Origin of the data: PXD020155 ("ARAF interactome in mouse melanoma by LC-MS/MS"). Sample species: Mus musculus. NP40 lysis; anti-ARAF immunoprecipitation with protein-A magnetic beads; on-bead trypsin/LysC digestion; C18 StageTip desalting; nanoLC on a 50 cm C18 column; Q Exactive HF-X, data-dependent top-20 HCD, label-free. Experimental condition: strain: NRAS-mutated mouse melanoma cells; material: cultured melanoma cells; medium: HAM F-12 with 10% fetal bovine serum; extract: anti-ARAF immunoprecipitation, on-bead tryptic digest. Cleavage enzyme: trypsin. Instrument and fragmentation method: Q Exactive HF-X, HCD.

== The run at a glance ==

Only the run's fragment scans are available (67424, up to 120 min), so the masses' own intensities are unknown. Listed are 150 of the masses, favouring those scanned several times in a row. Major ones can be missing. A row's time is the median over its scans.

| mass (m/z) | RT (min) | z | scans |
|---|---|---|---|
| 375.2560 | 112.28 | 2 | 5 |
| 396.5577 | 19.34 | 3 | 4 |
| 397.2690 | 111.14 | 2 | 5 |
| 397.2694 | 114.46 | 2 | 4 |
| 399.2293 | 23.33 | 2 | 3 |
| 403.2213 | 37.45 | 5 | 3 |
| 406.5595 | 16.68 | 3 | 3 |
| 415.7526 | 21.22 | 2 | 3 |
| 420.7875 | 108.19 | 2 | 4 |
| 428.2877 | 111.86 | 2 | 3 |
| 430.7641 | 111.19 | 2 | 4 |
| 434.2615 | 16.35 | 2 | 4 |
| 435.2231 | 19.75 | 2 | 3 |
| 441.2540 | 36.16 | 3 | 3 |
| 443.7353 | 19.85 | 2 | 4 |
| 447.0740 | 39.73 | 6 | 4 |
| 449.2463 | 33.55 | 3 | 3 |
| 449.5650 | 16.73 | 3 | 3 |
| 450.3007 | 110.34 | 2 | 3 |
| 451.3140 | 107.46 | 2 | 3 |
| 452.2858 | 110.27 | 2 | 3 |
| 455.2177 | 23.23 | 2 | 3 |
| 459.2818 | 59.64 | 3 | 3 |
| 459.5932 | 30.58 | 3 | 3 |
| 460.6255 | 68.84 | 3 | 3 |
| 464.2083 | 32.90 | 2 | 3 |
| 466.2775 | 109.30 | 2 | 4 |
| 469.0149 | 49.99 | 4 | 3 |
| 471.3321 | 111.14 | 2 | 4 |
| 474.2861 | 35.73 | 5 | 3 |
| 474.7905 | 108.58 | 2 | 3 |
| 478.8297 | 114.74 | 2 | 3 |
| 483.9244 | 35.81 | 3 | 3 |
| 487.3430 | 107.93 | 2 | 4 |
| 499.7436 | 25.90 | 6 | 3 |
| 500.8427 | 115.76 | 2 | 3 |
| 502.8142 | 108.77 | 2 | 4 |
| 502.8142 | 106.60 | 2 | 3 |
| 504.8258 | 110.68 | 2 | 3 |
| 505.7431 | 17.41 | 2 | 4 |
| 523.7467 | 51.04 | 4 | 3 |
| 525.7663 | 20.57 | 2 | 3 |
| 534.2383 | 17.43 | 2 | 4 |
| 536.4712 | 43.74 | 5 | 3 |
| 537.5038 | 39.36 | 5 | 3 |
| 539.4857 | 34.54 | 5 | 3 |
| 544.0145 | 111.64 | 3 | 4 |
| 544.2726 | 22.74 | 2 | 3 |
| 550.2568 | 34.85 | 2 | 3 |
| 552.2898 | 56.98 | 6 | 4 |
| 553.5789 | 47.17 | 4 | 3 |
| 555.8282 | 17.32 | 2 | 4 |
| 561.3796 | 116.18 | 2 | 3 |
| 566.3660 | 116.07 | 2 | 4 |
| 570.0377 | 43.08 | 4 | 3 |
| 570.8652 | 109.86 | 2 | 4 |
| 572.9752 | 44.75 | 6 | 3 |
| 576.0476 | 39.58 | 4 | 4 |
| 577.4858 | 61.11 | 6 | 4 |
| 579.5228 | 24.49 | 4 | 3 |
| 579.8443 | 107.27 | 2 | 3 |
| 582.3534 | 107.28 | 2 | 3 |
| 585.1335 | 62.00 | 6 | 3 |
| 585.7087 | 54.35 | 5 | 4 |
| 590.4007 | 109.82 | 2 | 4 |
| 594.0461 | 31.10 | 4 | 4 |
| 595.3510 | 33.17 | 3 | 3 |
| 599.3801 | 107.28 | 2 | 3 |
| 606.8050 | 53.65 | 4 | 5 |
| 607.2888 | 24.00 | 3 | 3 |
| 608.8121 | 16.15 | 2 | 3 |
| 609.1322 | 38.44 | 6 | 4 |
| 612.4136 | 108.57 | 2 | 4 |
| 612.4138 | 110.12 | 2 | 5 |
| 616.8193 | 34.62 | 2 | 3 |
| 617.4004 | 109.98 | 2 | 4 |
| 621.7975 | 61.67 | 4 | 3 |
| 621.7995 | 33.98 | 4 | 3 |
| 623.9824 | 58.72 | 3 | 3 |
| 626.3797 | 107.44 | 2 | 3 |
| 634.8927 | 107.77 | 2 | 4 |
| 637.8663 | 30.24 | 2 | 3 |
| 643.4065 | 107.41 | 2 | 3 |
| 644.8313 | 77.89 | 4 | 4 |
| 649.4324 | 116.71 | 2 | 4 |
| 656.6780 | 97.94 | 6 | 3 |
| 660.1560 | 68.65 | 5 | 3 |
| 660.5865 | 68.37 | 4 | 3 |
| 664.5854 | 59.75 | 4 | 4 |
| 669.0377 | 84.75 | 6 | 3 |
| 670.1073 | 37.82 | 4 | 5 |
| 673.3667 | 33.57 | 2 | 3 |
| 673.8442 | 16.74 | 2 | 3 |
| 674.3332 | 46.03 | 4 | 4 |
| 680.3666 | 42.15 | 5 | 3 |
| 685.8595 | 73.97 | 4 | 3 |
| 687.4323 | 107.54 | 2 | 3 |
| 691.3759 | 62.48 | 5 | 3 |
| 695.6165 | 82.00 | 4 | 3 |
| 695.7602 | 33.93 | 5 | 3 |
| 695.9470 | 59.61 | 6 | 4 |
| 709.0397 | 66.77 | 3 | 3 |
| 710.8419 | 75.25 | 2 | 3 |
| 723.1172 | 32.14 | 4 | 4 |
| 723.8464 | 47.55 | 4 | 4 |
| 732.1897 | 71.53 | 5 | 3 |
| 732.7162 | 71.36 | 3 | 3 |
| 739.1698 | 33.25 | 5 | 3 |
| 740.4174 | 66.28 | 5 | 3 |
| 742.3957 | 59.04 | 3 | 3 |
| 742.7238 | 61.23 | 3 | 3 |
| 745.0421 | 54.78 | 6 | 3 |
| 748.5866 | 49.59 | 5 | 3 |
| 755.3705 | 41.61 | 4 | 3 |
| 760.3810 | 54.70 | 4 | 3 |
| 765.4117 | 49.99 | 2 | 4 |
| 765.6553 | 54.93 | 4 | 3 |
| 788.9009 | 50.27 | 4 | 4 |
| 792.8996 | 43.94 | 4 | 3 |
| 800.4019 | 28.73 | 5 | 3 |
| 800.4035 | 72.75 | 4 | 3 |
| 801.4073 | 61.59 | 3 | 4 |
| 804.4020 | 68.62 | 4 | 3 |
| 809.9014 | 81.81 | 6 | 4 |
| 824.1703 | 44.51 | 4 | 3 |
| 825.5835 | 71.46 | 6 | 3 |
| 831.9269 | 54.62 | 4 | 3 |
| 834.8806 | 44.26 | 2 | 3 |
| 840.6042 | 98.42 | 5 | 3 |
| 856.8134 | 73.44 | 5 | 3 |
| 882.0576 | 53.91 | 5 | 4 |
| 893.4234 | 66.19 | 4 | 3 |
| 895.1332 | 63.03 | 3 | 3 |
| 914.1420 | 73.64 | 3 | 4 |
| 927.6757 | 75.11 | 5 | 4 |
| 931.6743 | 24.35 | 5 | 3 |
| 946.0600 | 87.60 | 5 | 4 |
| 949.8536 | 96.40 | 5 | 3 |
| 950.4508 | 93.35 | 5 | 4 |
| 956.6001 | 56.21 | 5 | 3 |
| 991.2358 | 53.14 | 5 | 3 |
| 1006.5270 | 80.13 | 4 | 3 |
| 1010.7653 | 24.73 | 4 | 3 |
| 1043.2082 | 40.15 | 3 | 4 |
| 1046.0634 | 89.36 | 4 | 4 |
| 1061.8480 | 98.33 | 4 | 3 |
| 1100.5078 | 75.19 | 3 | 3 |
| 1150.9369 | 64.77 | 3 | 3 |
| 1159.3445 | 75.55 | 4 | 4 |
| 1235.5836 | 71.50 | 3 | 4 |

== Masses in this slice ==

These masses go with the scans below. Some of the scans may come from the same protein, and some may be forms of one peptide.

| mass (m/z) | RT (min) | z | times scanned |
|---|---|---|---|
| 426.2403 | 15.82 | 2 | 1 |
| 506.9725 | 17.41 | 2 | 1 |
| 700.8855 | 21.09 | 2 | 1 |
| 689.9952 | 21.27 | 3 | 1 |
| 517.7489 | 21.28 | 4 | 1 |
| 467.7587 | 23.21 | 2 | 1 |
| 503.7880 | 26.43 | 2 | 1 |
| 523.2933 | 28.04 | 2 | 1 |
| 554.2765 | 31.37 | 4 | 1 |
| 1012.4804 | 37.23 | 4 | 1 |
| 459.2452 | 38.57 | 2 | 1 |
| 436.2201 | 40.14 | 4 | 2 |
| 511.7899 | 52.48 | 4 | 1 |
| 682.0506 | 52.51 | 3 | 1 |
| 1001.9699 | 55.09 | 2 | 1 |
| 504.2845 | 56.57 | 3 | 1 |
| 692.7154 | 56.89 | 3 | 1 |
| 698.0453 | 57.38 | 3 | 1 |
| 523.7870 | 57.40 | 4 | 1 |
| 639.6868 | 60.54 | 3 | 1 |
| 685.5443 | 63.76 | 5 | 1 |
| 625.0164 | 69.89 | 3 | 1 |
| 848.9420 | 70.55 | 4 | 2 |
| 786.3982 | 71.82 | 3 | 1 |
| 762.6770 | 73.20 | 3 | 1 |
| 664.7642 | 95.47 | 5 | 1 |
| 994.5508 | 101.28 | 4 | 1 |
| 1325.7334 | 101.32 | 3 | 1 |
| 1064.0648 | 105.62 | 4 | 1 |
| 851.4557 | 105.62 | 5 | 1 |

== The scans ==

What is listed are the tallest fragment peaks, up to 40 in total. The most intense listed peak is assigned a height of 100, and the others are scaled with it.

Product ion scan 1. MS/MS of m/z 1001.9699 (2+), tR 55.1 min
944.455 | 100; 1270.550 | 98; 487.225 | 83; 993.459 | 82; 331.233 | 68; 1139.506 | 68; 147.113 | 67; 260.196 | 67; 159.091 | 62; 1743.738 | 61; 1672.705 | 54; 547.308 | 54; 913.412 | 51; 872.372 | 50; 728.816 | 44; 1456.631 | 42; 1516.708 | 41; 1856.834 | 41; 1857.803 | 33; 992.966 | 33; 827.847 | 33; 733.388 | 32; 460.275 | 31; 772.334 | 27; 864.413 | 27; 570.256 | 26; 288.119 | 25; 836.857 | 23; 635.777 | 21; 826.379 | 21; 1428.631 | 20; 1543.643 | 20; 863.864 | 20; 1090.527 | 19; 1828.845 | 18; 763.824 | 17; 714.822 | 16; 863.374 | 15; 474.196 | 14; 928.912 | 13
Peptide candidates: {"DNTRPGANSPEMWSEAIK": "very strong"}
Assigned peaks: 147.11 = y1; 159.09 = imm. W; 260.20 = y2; 288.12 = internal SEA; 331.23 = y3; 460.28 = y4; 474.20 = internal WSEA; 487.23 = b4; 547.31 = y5; 570.26 = b11^2; 635.78 = b12^2; 728.82 = b13^2; 733.39 = y6; 763.82 = b14-NH3^2; 772.33 = b14^2; 826.38 = b8; 827.85 = b15-H2O^2; 836.86 = b15^2; 863.37 = b16-H2O^2; 863.86 = b16-NH3^2; 872.37 = b16^2; 913.41 = b9; 928.91 = b17^2; 944.46 = y17^2; 992.97 = parent-H2O^2; 1090.53 = y9; 1139.51 = b11; 1270.55 = b12; 1428.63 = a13; 1456.63 = b13; 1516.71 = y14; 1672.71 = b15; 1743.74 = b16; 1856.83 = b17

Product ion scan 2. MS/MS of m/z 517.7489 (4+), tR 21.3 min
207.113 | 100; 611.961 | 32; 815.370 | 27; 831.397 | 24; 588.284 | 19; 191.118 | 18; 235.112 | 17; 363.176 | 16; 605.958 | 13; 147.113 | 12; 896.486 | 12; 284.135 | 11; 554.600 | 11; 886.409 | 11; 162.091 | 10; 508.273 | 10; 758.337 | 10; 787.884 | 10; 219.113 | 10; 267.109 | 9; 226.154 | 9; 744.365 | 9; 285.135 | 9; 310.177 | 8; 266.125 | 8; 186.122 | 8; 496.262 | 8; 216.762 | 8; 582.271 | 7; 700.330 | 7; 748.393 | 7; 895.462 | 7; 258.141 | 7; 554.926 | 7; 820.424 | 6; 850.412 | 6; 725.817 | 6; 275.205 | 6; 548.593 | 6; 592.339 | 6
Peptide candidates: {"SFATSSHRNTEEEGPKYK": "strong"}
Assigned peaks: 147.11 = y1; 191.12 = internal FA-CO; 207.11 = a2; 219.11 = internal FA; 226.15 = internal PK; 310.18 = y2; 554.60 = y14^3; 588.28 = y15^3; 592.34 = y5; 611.96 = y16^3; 744.37 = y12^2; 758.34 = b14-H2O^2; 787.88 = y13^2; 831.40 = y14^2

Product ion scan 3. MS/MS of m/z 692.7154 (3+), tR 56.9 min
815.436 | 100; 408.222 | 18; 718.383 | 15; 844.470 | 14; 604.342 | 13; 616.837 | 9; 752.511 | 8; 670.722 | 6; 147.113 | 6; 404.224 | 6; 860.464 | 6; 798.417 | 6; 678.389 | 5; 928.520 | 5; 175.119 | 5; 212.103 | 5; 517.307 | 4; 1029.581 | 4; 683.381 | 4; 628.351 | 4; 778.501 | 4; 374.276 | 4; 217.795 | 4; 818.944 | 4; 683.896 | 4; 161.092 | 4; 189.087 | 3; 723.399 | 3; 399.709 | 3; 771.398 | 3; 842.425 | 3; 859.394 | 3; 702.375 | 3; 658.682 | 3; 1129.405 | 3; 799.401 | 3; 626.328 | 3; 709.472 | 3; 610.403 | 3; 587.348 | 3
Peptide candidates: {"RLQVIVC[+31.9898]SATLHSFDVKK": "weak"}
Assigned peaks: 147.11 = y1; 374.28 = y3; 610.40 = b5; 616.84 = y11^2; 709.47 = b6; 723.40 = y6; 844.47 = b7; 860.46 = y7

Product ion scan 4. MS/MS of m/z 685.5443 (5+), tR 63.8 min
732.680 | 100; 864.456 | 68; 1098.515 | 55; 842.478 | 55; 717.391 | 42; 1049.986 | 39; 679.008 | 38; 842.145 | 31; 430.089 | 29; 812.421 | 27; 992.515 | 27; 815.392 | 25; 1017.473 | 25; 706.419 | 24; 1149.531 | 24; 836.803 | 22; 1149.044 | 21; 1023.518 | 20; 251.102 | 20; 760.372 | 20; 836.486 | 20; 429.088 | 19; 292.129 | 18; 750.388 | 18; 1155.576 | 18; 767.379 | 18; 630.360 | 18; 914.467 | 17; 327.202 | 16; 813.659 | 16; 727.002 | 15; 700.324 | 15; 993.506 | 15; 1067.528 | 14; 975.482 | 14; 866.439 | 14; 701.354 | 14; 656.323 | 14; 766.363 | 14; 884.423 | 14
Peptide candidates: unidentified

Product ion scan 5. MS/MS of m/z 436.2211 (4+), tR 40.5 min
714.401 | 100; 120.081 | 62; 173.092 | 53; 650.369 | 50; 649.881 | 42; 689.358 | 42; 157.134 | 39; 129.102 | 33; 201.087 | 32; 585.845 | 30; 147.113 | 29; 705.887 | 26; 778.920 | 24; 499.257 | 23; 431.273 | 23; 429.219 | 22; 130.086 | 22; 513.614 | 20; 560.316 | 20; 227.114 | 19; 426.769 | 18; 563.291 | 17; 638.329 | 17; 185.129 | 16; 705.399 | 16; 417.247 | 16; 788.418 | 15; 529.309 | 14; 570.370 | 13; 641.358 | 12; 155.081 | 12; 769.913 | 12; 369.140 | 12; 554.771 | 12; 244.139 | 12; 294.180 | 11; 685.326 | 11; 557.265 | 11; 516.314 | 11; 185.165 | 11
Peptide candidates: {"SRQGSTQGRLDDFFK": "strong"}
Assigned peaks: 120.08 = imm. F; 129.10 = y1-H2O; 130.09 = y1-NH3; 147.11 = y1; 227.11 = b2-NH3; 244.14 = b2; 294.18 = y2; 429.22 = b4; 499.26 = y8^2; 554.77 = y9-NH3^2; 563.29 = y9^2

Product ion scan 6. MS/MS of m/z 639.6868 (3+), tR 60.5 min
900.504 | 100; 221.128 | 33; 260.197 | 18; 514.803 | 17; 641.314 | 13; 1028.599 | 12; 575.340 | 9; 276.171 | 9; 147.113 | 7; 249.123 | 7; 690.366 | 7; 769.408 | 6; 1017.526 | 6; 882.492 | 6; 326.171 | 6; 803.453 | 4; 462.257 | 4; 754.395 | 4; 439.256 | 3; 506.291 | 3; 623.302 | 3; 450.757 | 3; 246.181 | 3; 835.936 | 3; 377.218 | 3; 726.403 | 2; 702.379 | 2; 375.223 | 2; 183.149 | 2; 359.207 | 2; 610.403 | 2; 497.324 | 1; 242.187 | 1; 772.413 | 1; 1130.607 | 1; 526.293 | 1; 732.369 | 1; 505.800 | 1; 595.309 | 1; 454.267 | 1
Peptide candidates: {"RLQVIVCSATLHSFDVK selected as M+1": "strong"}
Assigned peaks: 147.11 = y1; 246.18 = y2; 497.32 = b4; 595.31 = y5; 610.40 = b5; 732.37 = y6; 769.41 = b14-H2O^2; 835.94 = b15^2; 882.49 = b8-NH3; 1017.53 = y9

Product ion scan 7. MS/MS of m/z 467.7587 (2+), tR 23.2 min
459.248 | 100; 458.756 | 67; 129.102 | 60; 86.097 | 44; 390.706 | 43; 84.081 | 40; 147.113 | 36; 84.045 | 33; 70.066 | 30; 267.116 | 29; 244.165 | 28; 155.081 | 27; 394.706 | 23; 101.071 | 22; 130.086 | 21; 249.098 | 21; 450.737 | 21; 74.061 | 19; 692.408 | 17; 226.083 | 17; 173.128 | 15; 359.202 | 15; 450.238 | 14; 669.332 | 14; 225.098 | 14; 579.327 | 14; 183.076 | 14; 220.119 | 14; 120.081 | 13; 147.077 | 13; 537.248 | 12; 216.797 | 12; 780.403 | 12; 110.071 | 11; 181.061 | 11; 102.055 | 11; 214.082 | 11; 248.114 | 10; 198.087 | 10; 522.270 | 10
Peptide candidates: {"QNLERFK": "strong"}
Assigned peaks: 84.05 = imm. E-H2O; 84.08 = imm. K-NH3; 86.10 = imm. L/I; 101.07 = a1; 102.06 = imm. E; 120.08 = imm. F; 129.10 = y1-H2O; 130.09 = y1-NH3; 147.11 = y1; 225.10 = b2-H2O; 226.08 = b2-NH3; 394.71 = b6^2; 458.76 = parent-H2O^2; 459.25 = parent-NH3^2; 579.33 = y4; 692.41 = y5

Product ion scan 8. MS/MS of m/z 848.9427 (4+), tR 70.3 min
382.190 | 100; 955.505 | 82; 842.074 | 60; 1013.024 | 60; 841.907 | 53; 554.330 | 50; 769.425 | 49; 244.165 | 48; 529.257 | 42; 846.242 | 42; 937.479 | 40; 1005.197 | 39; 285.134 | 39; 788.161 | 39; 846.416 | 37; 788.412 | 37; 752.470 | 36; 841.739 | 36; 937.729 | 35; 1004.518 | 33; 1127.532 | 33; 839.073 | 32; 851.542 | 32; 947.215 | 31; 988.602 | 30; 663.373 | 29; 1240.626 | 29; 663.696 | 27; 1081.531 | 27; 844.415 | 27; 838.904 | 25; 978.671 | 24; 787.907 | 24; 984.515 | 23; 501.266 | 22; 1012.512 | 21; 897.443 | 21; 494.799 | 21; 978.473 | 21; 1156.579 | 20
Peptide candidates: {"IMHFPTWVDLKGEDSVPDTVHHVVVPVNPK": "strong"}
Assigned peaks: 244.17 = y2; 285.13 = internal HF; 382.19 = b3; 494.80 = y9^2; 501.27 = a4; 529.26 = b4; 554.33 = y5; 752.47 = y7; 769.43 = y14^2; 787.91 = y28^4; 788.16 = y28^4 13C; 788.41 = y28^4 13C2; 851.54 = y8; 955.51 = y26^3; 984.52 = y18^2; 988.60 = y9; 1004.52 = y27^3; 1012.51 = b8; 1013.02 = y19^2; 1127.53 = b9; 1240.63 = b10

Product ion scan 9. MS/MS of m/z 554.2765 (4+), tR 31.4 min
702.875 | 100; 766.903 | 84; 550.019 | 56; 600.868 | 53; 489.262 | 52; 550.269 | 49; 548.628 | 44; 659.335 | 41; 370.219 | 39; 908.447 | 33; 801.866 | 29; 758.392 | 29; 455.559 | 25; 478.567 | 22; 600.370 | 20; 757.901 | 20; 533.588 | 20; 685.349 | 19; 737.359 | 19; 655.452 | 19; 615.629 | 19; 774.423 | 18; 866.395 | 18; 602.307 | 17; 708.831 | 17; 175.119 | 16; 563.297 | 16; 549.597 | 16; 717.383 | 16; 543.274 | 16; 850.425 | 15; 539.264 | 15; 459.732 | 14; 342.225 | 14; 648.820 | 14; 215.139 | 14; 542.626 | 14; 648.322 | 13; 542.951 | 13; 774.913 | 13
Peptide candidates: unassigned

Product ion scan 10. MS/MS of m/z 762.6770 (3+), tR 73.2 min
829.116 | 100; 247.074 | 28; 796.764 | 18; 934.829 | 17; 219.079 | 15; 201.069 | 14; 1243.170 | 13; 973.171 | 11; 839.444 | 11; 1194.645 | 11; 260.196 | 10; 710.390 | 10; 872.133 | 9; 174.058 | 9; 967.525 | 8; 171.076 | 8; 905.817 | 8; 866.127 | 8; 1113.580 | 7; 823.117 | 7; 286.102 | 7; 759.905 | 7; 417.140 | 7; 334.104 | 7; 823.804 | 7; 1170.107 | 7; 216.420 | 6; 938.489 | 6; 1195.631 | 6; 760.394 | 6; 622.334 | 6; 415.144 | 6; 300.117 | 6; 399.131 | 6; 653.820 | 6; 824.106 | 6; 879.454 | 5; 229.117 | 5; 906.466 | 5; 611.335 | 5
Peptide candidates: {"IDCDNLEQYFMQQGGGPDKK": "weak"}
Assigned peaks: 229.12 = b2

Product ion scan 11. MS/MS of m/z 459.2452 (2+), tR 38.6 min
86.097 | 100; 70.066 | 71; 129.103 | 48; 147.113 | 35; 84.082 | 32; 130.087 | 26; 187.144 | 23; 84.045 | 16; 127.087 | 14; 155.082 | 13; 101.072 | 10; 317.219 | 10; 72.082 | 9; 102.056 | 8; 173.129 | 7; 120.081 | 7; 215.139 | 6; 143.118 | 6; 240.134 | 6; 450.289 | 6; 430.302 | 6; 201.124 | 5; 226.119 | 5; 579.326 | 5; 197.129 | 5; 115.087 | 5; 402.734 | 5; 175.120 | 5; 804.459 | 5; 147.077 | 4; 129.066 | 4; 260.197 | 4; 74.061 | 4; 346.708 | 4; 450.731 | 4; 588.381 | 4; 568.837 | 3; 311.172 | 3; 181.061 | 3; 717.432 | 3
Peptide candidates: {"[-17.0265]-QNLERFK": "very strong"}
Assigned peaks: 84.05 = a1; 84.08 = imm. K-NH3; 86.10 = imm. L/I; 101.07 = imm. Q; 102.06 = imm. E; 120.08 = imm. F; 129.10 = y1-H2O; 130.09 = y1-NH3; 147.11 = y1; 311.17 = a3; 346.71 = y5^2; 450.29 = y3; 450.73 = parent-NH3^2; 579.33 = y4

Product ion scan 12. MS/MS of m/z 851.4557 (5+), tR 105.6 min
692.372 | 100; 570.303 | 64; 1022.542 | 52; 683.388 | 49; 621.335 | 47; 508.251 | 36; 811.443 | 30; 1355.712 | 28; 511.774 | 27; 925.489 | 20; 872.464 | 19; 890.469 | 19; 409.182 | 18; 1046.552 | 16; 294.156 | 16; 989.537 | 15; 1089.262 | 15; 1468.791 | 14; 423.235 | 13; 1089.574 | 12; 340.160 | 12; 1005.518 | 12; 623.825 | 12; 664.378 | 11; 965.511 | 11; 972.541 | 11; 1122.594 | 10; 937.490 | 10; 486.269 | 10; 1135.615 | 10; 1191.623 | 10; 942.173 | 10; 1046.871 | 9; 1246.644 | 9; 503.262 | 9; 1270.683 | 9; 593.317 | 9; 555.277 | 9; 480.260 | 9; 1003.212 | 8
Peptide candidates: {"GHVDVLAPTVQELAALEKEAQTSFLHLGYLPNQLFRTF": "very strong"}
Assigned peaks: 294.16 = b3; 340.16 = internal PNQ; 409.18 = b4; 423.24 = y3; 480.26 = a5; 486.27 = b10-H2O^2; 503.26 = y8-NH3^2; 508.25 = b5; 511.77 = y8^2; 555.28 = internal PTVQE; 570.30 = y4; 621.34 = b6; 623.83 = b12^2; 664.38 = a7; 683.39 = y5; 692.37 = b7; 811.44 = y6; 872.46 = b17^2; 890.47 = b9; 925.49 = y7; 965.51 = y25^3; 989.54 = b10; 1003.21 = y26^3; 1005.52 = y8-NH3; 1022.54 = y8; 1135.62 = y9; 1191.62 = y20^2; 1246.64 = b12; 1355.71 = y11; 1468.79 = y12

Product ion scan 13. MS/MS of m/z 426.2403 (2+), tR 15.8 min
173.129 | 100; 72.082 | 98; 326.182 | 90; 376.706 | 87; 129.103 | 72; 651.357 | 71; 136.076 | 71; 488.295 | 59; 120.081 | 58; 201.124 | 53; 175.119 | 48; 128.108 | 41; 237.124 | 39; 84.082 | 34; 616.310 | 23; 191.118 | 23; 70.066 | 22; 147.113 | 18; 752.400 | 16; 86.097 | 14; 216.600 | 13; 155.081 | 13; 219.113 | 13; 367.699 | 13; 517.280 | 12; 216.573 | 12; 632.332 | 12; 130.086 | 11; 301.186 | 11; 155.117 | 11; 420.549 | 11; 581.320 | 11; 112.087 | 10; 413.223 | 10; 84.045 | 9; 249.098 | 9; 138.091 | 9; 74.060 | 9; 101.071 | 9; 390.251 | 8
Peptide candidates: {"VTYGQKR": "strong"}
Assigned peaks: 72.08 = imm. V; 74.06 = imm. T; 84.05 = imm. Q-NH3; 84.08 = imm. K-NH3; 101.07 = imm. Q; 112.09 = imm. R-NH3; 136.08 = imm. Y; 173.13 = a2; 175.12 = y1; 201.12 = b2; 326.18 = y5^2; 367.70 = y6-H2O^2; 376.71 = y6^2; 488.30 = y4; 651.36 = y5; 752.40 = y6

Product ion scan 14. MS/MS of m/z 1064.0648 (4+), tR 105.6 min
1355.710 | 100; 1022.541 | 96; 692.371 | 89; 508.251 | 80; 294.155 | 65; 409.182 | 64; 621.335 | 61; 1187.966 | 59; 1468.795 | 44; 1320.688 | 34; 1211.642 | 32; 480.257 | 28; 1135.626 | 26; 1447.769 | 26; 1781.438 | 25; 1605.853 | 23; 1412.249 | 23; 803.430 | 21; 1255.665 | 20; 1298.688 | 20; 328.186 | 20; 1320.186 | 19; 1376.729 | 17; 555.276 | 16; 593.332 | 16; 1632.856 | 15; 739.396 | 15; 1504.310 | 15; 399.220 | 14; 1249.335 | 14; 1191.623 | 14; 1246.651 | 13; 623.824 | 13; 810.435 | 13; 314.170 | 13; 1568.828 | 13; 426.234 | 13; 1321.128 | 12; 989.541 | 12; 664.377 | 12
The same neutral mass as scan 12, in a different charge state and at about the same time. Recurring here: that scan's b10, b12, b12^2, y8, y9, y11, y12 and y20^2.
Peptide candidates: {"GHVDVLAPTVQELAALEKEAQTSFLHLGYLPNQLFRTF": "very strong"}
Assigned peaks: 294.16 = b3; 314.17 = internal VDV; 328.19 = internal DVL; 409.18 = b4; 426.23 = internal PTVQ; 480.26 = a5; 508.25 = b5; 555.28 = internal PTVQE; 621.34 = b6; 623.82 = b12^2; 664.38 = a7; 692.37 = b7; 803.43 = y13^2; 989.54 = b10; 1022.54 = y8; 1135.63 = y9; 1187.97 = y31^3; 1191.62 = y20^2; 1211.64 = y32^3; 1246.65 = b12; 1249.34 = y33^3; 1255.67 = y21^2; 1298.69 = y10; 1320.19 = y22^2; 1320.69 = y35^3; 1355.71 = y11; 1376.73 = y23^2; 1412.25 = y24^2; 1447.77 = y25^2; 1468.80 = y12; 1504.31 = y26^2; 1568.83 = y27^2; 1605.85 = y13; 1632.86 = y28^2; 1781.44 = y31^2

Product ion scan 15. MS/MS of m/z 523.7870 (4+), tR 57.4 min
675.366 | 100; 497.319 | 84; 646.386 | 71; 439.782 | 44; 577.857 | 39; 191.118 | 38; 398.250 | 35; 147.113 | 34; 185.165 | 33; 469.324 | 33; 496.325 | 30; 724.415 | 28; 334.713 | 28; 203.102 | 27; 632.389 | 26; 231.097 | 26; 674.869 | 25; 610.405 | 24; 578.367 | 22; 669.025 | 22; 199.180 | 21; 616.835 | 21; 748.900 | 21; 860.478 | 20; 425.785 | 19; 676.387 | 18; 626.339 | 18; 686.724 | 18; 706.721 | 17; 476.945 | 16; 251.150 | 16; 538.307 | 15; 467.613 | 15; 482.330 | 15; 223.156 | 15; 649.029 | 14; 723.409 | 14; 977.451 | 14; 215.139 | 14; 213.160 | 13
Peptide candidates: {"RLQVIVC[+47.9847]SATLHSFDVKK": "weak"}
Assigned peaks: 147.11 = y1; 191.12 = b3-NH3^2; 398.25 = b3; 469.32 = a4; 497.32 = b4; 610.41 = b5; 616.84 = b11^2; 723.41 = y6; 860.48 = b7

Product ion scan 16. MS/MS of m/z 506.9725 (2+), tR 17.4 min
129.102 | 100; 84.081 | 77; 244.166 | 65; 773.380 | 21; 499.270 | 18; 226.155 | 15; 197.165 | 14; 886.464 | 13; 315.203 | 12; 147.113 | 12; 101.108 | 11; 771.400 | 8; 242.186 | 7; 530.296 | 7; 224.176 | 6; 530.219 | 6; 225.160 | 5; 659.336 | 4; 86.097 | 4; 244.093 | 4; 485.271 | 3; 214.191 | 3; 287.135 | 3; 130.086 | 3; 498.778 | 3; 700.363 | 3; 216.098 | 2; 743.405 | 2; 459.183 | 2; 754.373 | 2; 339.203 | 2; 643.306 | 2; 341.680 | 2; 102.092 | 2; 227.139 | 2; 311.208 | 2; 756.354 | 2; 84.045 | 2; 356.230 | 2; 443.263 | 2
Peptide candidates: no confident match
Part of the spectrum fits: KLNESQAPK, 2+, precursor 507.78. Ions: 147.11 = y1; 242.19 = b2; 244.17 = y2; 315.20 = y3; 356.23 = b3; 443.26 = y4; 485.27 = b4; 530.30 = y5; 659.34 = y6; 700.36 = b6; 771.40 = b7; 773.38 = y7; 886.46 = y8

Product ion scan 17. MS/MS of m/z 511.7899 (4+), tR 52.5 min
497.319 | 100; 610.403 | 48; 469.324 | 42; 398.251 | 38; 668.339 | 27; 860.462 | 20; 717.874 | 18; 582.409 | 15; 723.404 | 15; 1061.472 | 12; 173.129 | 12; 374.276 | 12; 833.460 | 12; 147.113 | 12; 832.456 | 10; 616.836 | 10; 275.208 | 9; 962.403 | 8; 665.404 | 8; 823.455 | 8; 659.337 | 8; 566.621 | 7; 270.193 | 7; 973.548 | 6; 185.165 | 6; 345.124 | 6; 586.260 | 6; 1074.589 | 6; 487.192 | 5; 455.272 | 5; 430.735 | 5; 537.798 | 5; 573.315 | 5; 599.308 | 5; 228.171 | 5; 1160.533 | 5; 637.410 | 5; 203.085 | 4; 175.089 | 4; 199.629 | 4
Peptide candidates: {"RLQVIVCSATLHSFDVKK": "very strong"}
Assigned peaks: 147.11 = y1; 175.09 = internal VC-CO; 199.63 = b3^2; 203.09 = internal VC; 228.17 = internal VK; 270.19 = b2; 275.21 = y2; 374.28 = y3; 398.25 = b3; 430.74 = y7^2; 469.32 = a4; 487.19 = internal HSFD; 497.32 = b4; 537.80 = y9^2; 573.32 = y10^2; 582.41 = a5; 610.40 = b5; 616.84 = y11^2; 659.34 = y12-H2O^2; 668.34 = y12^2; 717.87 = y13^2; 723.40 = y6; 860.46 = y7; 973.55 = y8; 1074.59 = y9

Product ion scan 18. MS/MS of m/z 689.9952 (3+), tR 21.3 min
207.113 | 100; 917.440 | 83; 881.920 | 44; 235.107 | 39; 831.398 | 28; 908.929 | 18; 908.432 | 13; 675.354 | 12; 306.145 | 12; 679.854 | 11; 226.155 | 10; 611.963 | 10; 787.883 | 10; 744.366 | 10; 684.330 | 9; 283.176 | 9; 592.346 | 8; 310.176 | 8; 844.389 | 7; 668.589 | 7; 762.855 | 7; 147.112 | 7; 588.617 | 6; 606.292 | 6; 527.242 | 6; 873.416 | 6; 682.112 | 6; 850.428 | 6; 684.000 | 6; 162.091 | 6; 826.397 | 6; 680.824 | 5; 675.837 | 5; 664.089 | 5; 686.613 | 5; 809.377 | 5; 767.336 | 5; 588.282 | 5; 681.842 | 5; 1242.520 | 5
Same neutral mass as scan 2, in a different charge state and at about the same time. Recurring here: scan 2's y1, y2, y5, y12^2, y13^2, y14^2, y15^3 and y16^3.
Peptide candidates: {"SFATSSHRNTEEEGPKYK": "very strong"}
Assigned peaks: 147.11 = y1; 207.11 = a2; 226.16 = internal PK; 235.11 = b2; 283.18 = internal GPK; 306.15 = b3; 310.18 = y2; 588.28 = y15^3; 588.62 = y15^3 13C; 592.35 = y5; 611.96 = y16^3; 675.84 = y11^2; 744.37 = y12^2; 767.34 = b14^2; 787.88 = y13^2; 831.40 = y14^2; 850.43 = y7; 873.42 = y15-NH3^2; 881.92 = y15^2; 908.43 = y16-H2O^2; 908.93 = y16-NH3^2; 917.44 = y16^2

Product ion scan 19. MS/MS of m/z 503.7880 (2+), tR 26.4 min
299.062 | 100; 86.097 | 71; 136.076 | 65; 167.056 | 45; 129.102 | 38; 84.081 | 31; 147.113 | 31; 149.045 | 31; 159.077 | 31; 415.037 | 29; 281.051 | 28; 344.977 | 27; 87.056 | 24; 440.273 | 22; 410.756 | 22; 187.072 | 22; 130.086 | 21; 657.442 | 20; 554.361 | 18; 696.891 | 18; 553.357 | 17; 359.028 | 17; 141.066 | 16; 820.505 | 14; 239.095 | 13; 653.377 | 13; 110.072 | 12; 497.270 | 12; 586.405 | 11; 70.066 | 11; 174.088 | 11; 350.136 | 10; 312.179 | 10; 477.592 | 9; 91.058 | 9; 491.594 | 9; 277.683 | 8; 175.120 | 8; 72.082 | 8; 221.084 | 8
Peptide candidates: {"GEYAVRAIK": "very strong"}
Assigned peaks: 72.08 = imm. V; 84.08 = imm. K-NH3; 86.10 = imm. L/I; 129.10 = y1-H2O; 130.09 = y1-NH3; 136.08 = imm. Y; 147.11 = y1; 159.08 = a2; 187.07 = b2; 350.14 = b3; 410.76 = y7^2; 586.41 = y5; 657.44 = y6; 820.51 = y7

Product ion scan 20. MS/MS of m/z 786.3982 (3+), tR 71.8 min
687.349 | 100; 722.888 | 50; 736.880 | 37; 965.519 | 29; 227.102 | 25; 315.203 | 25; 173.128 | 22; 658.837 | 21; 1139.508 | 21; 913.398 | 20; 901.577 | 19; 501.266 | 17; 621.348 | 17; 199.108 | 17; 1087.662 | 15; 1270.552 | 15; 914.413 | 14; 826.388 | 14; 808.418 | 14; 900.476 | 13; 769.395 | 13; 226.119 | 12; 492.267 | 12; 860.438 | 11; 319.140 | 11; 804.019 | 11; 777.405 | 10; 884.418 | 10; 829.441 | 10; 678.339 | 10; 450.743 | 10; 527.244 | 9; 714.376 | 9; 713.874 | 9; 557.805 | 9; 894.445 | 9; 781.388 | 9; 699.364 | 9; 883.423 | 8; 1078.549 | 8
Relative to scan 1, the neutral mass is about 354.25 Da heavier. Recurring here: scan 1's b8, b9, b11 and b12.
Peptide candidates: {"DNTRPGANSPEMWSEAIKILK": "strong"}
Assigned peaks: 226.12 = internal PGA; 714.38 = y12-NH3^2; 722.89 = y12^2; 826.39 = b8; 901.58 = y8; 913.40 = b9; 1087.66 = y9; 1139.51 = b11; 1270.55 = b12

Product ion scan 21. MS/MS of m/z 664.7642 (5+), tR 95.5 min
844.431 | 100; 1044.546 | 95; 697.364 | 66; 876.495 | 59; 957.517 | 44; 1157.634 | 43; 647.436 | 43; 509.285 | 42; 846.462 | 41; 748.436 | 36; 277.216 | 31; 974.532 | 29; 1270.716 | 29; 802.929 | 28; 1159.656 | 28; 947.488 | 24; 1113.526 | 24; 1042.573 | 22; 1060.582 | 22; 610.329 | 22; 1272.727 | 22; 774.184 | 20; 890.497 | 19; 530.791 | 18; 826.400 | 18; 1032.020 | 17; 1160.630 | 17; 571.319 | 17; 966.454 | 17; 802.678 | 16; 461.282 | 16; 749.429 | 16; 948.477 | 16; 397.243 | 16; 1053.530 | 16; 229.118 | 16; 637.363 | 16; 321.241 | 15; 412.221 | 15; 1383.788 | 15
Peptide candidates: {"IDLGVHVDGFIANVAHTFVIGVAQGTQVTGRK": "weak"}
Assigned peaks: 229.12 = b2; 461.28 = y4; 610.33 = b12-H2O^2; 957.52 = y9-NH3; 974.53 = y9; 1053.53 = b10
Probably co-isolated: VLIEHGVQPSVIILLSLFSTPHGAK, 4+, precursor 664.64. Ions: 509.29 = y5; 697.36 = y7; 748.44 = b7; 844.43 = y8; 876.50 = b8; 1044.55 = y10; 1060.58 = b10; 1157.63 = y11; 1270.72 = y12; 1272.73 = b12

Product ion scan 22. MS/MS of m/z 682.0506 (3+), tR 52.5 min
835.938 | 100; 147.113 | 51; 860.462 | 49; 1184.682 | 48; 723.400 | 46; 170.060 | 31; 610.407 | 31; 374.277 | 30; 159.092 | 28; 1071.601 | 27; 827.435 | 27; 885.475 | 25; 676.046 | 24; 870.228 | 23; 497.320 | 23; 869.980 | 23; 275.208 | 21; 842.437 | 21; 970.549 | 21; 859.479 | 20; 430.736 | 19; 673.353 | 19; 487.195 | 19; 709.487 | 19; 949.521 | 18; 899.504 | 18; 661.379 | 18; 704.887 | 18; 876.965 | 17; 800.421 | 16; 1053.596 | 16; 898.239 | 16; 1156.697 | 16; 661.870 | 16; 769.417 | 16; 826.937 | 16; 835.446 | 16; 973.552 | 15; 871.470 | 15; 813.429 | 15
The same neutral mass as scan 17, in a different charge state and at about the same time. Recurring here: scan 17's b5, y1, y2, y3, y6, y7, y7^2 and y8.
Peptide candidates: {"RLQVIVCSATLHSFDVKK": "very strong"}
Assigned peaks: 147.11 = y1; 275.21 = y2; 374.28 = y3; 430.74 = y7^2; 487.20 = internal HSFD; 497.32 = b4; 610.41 = b5; 661.38 = b12^2; 676.05 = parent-H2O^3; 704.89 = b13^2; 723.40 = y6; 769.42 = b14-H2O^2; 826.94 = b15-H2O^2; 827.44 = b15-NH3^2; 835.94 = b15^2; 860.46 = y7; 876.97 = b16-NH3^2; 885.48 = b16^2; 899.50 = b8; 949.52 = b17^2; 970.55 = b9; 973.55 = y8; 1053.60 = b10-H2O; 1071.60 = b10; 1184.68 = b11

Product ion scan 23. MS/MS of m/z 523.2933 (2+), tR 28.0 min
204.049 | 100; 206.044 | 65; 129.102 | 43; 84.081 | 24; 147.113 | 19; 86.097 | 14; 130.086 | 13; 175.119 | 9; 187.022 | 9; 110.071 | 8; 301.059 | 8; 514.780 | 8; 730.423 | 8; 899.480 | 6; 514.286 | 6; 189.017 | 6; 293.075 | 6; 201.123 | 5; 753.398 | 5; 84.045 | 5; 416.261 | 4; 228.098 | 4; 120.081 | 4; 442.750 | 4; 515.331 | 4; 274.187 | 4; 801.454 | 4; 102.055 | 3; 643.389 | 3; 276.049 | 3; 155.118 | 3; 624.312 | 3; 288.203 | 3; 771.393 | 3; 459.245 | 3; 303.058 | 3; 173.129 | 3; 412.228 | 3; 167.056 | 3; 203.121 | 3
Peptide candidates: {"[-17.0265]-QNLERFKK": "strong"}
Assigned peaks: 84.05 = a1; 84.08 = imm. K-NH3; 86.10 = imm. L/I; 102.06 = imm. E; 120.08 = imm. F; 129.10 = y1-H2O; 130.09 = y1-NH3; 147.11 = y1; 514.29 = parent-H2O^2; 514.78 = parent-NH3^2; 624.31 = b5; 771.39 = b6; 899.48 = b7

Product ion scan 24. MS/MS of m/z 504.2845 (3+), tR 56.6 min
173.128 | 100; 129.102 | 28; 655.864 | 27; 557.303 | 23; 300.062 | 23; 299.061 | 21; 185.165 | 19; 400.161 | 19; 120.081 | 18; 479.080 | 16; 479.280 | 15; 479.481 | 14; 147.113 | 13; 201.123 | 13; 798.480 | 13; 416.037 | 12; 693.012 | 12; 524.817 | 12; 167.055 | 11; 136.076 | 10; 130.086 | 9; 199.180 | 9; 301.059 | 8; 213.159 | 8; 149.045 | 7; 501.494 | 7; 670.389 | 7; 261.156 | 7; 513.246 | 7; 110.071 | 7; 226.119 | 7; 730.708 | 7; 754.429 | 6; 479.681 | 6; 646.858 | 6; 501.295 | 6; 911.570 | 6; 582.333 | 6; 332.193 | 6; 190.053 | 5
Peptide candidates: {"SIFDHIKLPQANK": "very strong"}
Assigned peaks: 110.07 = imm. H; 120.08 = imm. F; 129.10 = y1-H2O; 130.09 = y1-NH3; 147.11 = y1; 173.13 = a2; 201.12 = b2; 226.12 = internal PQ; 261.16 = y2; 332.19 = y3; 400.16 = internal FDH; 513.25 = internal IFDH; 524.82 = y9^2; 557.30 = y5; 582.33 = y10^2; 646.86 = y11-H2O^2; 655.86 = y11^2; 670.39 = y6; 798.48 = y7; 911.57 = y8

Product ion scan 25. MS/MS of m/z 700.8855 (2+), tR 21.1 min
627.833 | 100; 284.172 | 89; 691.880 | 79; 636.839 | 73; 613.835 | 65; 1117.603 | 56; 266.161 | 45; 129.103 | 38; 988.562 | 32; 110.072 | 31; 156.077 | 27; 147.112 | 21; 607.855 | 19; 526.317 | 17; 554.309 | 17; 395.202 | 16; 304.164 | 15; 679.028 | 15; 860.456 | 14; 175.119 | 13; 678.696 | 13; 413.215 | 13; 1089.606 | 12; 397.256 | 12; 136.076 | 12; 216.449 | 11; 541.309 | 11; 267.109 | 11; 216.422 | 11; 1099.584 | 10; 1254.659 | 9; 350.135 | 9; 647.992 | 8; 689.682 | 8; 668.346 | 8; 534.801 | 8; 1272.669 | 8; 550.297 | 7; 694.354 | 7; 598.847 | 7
Against scan 19, the neutral mass is about 394.19 Da heavier. Recurring here: that scan's b3 and y1. Shifted by that mass, divided by the ion's charge: that scan's y7^2 to 607.86 (y10^2 here).
Peptide candidates: {"GEYAVRAIKEHK": "very strong"}
Assigned peaks: 110.07 = imm. H; 129.10 = y1-H2O; 136.08 = imm. Y; 147.11 = y1; 266.16 = y2-H2O; 267.11 = internal EH; 284.17 = y2; 350.14 = b3; 395.20 = y3-H2O; 413.22 = y3; 526.32 = y9^2; 541.31 = y4; 550.30 = b10-H2O^2; 598.85 = y10-H2O^2; 607.86 = y10^2; 627.83 = b11^2; 691.88 = parent-H2O^2; 860.46 = b8; 988.56 = b9; 1089.61 = a10; 1099.58 = b10-H2O; 1117.60 = b10; 1254.66 = b11

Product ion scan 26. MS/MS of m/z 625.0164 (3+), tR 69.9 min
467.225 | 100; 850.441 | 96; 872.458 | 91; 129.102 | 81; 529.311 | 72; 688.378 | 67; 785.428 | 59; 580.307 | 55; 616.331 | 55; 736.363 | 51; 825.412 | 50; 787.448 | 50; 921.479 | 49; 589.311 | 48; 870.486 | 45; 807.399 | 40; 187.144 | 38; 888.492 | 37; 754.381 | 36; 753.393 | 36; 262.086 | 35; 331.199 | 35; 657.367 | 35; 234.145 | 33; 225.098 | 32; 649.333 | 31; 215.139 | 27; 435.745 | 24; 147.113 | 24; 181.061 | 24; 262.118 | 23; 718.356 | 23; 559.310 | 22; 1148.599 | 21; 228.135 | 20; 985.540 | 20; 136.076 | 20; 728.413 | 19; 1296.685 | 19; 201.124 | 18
Peptide candidates: {"RIGFDVVTLSGAQGPLSR": "very strong"}
Assigned peaks: 187.14 = internal TL-CO; 201.12 = internal VT; 215.14 = internal TL; 228.14 = y4-NH3^2; 435.75 = b8-H2O^2; 529.31 = y5; 589.31 = b5; 657.37 = y6; 688.38 = b6; 728.41 = y7; 785.43 = y8; 787.45 = b7; 870.49 = b8-H2O; 872.46 = y9; 888.49 = b8; 985.54 = y10
Probably co-isolated: HSLEISSALNM[+15.9949]FNIAPHGPDISK, 4+, precursor 624.32. Ions: 147.11 = y1; 225.10 = b2; 234.15 = y2; 467.23 = b4; 559.31 = y5; 580.31 = b5; 616.33 = y6; 753.39 = y7; 825.41 = b8; 850.44 = y8; 921.48 = y9

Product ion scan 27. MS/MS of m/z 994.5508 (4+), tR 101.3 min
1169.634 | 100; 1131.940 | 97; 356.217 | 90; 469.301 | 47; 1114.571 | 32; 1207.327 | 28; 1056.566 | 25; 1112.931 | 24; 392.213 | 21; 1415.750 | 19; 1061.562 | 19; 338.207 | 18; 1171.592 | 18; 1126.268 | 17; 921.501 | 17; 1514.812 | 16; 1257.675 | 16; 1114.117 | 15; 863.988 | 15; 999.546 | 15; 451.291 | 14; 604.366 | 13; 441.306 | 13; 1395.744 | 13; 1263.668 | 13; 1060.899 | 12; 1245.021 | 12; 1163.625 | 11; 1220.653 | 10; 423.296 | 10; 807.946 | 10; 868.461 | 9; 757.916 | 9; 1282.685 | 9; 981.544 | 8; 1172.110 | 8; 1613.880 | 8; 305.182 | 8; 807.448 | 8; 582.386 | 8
Peptide candidates: {"ELLIIGGVAARDQLSVLDNGVDIVVGTPGRLDDLVSTGK": "strong"}
Assigned peaks: 305.18 = y3; 338.21 = b3-H2O; 356.22 = b3; 392.21 = y4; 441.31 = a4; 451.29 = b4-H2O; 469.30 = b4; 582.39 = b5; 604.37 = y6; 757.92 = y15^2; 807.45 = y16^2; 807.95 = y16^2 13C; 863.99 = y17^2; 921.50 = y18^2; 999.55 = y20^2; 1056.57 = y21^2; 1060.90 = y31^3; 1112.93 = y33^3; 1131.94 = y34^3; 1169.63 = y35^3; 1207.33 = y36^3; 1245.02 = y37^3; 1257.68 = y12; 1263.67 = y25^2; 1415.75 = y14; 1514.81 = y15; 1613.88 = y16

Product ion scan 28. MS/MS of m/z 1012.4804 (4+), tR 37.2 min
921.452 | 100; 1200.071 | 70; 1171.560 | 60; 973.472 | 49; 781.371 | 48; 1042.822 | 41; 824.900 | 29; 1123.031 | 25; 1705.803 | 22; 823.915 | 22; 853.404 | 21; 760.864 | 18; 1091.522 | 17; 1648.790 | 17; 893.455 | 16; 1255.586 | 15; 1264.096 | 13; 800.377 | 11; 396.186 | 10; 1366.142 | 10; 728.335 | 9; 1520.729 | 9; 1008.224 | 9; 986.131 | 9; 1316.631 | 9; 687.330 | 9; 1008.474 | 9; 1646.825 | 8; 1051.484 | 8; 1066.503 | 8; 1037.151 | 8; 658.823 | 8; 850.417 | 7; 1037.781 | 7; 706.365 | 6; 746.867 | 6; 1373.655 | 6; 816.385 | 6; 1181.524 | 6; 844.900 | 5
Peptide candidates: {"FPVREDEQSDLVSGELNDTIEGKDAGGKPDQESEEVK": "weak"}
Assigned peaks: 687.33 = y13^2; 800.38 = y15-NH3^2; 844.90 = b15^2; 1008.22 = parent-NH3^4; 1008.47 = parent-NH3^4 13C; 1066.50 = b19^2; 1123.03 = b20^2; 1171.56 = y10-NH3; 1264.10 = y24-H2O^2; 1316.63 = b11; 1366.14 = y26^2; 1373.66 = y13

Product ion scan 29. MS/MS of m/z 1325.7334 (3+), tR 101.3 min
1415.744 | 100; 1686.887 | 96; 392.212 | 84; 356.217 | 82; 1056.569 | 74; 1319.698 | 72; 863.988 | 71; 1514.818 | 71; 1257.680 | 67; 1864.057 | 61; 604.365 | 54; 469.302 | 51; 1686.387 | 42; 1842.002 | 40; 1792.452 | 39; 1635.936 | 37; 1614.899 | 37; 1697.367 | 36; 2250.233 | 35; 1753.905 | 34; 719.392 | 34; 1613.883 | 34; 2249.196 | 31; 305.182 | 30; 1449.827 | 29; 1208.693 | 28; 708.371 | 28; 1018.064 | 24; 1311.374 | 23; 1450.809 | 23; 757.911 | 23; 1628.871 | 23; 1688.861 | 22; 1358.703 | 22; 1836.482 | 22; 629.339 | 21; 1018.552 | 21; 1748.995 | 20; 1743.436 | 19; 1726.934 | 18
Same neutral mass as scan 27, at another charge and at about the same time. Recurring here: that scan's y6, y12, y14, y15, y15^2, y16, y17^2 and y21^2.
Peptide candidates: {"ELLIIGGVAARDQLSVLDNGVDIVVGTPGRLDDLVSTGK": "very strong"}
Assigned peaks: 305.18 = y3; 356.22 = b3; 392.21 = y4; 469.30 = b4; 604.37 = y6; 629.34 = y12^2; 708.37 = y14^2; 719.39 = y7; 757.91 = y15^2; 863.99 = y17^2; 1018.06 = b20^2; 1056.57 = y21^2; 1208.69 = b12; 1257.68 = y12; 1358.70 = y13; 1415.74 = y14; 1449.83 = b14; 1514.82 = y15; 1613.88 = y16; 1614.90 = y16 13C; 1628.87 = b32^2; 1635.94 = b16; 1686.39 = b33^2; 1686.89 = b33^2 13C; 1688.86 = y34-NH3^2; 1749.00 = b17; 1842.00 = y18; 1864.06 = b18; 2249.20 = b22

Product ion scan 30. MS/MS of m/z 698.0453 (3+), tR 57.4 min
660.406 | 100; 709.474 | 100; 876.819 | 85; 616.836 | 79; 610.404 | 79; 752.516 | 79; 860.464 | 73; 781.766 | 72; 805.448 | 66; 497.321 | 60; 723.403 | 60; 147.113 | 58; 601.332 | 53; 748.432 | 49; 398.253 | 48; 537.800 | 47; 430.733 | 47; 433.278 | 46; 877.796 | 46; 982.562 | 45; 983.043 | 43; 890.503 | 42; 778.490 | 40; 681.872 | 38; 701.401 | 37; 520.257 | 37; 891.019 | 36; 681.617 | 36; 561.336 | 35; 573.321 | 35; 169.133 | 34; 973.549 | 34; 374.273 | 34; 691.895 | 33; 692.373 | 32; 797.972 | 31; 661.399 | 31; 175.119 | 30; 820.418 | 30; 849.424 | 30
Relative to scan 17, this peptide measures about 47.98 Da heavier. Shared peaks include that scan's b4, b5, y1, y3, y6, y8, y9^2 and y10^2.
Peptide candidates: {"RLQVIVC[+47.9847]SATLHSFDVKK": "strong"}
Assigned peaks: 147.11 = y1; 374.27 = y3; 398.25 = b3; 430.73 = b7^2; 497.32 = b4; 537.80 = y9^2; 573.32 = y10^2; 610.40 = b5; 616.84 = b11^2; 692.37 = parent-NH3^3; 709.47 = b6; 723.40 = y6; 860.46 = b7; 973.55 = y8

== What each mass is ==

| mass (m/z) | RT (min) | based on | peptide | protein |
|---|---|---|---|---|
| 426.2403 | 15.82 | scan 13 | VTYGQKR | Ddx1 |
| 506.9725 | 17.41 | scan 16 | unassigned | - |
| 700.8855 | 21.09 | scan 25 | GEYAVRAIKEHK | Ddx1 |
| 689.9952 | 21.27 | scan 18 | SFATSSHRNTEEEGPKYK | Bclaf1 |
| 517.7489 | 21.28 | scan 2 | SFATSSHRNTEEEGPKYK | Bclaf1 |
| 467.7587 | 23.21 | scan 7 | QNLERFK | Ddx1 |
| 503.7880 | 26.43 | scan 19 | GEYAVRAIK | Ddx1 |
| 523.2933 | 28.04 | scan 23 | [-17.0265]-QNLERFKK | Ddx1 |
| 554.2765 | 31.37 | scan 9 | unassigned | - |
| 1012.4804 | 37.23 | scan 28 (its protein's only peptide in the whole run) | FPVREDEQSDLVSGELNDTIEGKDAGGKPDQESEEVK (uncertain) | Phf3, if the peptide is right (rests on one peptide) |
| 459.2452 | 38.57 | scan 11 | [-17.0265]-QNLERFK | Ddx1 |
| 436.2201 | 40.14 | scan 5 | SRQGSTQGRLDDFFK | Fen1 |
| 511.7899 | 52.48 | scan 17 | RLQVIVCSATLHSFDVKK | Ddx1 |
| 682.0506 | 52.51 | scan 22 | RLQVIVCSATLHSFDVKK | Ddx1 |
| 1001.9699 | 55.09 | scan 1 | DNTRPGANSPEMWSEAIK | Ddx1 |
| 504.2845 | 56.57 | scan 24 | SIFDHIKLPQANK | Bclaf1 |
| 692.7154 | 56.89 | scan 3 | RLQVIVC[+31.9898]SATLHSFDVKK (only a guess) | Ddx1, if the peptide is right |
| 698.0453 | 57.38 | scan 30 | RLQVIVC[+47.9847]SATLHSFDVKK | Ddx1 |
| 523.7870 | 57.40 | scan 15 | RLQVIVC[+47.9847]SATLHSFDVKK (only a guess) | Ddx1, if the peptide is right |
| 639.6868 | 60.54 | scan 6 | RLQVIVCSATLHSFDVK selected as M+1 | Ddx1 |
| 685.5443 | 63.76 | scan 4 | unassigned | - |
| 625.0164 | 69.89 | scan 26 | RIGFDVVTLSGAQGPLSR | Ntpcr |
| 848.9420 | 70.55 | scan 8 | IMHFPTWVDLKGEDSVPDTVHHVVVPVNPK | Ddx1 |
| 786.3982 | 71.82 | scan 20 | DNTRPGANSPEMWSEAIKILK | Ddx1 |
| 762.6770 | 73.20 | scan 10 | IDCDNLEQYFMQQGGGPDKK (uncertain) | Ddx1, if the peptide is right |
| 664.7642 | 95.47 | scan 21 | IDLGVHVDGFIANVAHTFVIGVAQGTQVTGRK (uncertain) | Pa2g4, if the peptide is right |
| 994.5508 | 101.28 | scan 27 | ELLIIGGVAARDQLSVLDNGVDIVVGTPGRLDDLVSTGK | Ddx1 |
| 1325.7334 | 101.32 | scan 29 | ELLIIGGVAARDQLSVLDNGVDIVVGTPGRLDDLVSTGK | Ddx1 |
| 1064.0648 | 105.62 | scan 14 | GHVDVLAPTVQELAALEKEAQTSFLHLGYLPNQLFRTF | Ddx1 |
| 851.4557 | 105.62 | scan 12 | GHVDVLAPTVQELAALEKEAQTSFLHLGYLPNQLFRTF | Ddx1 |

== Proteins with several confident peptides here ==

- Scans 1, 6, 7, 8, 11, 12, 13, 14, 17, 19, 20, 22, 23, 25, 27, 29 and 30: 12 peptides of ATP-dependent RNA helicase DDX1 (Ddx1, Q91VR5). These scans cover residues 320-358, 400-417, 422-451, 473-505, 556-563, 688-694 and 703-740 of its 740 residues. Scans 3, 10 and 15 may belong here too.
- Scans 2, 18 and 24: 2 peptides of Bcl-2-associated transcription factor 1 (Bclaf1, Q8K019). These scans cover residues 420-437 and 585-597 of its 919 residues.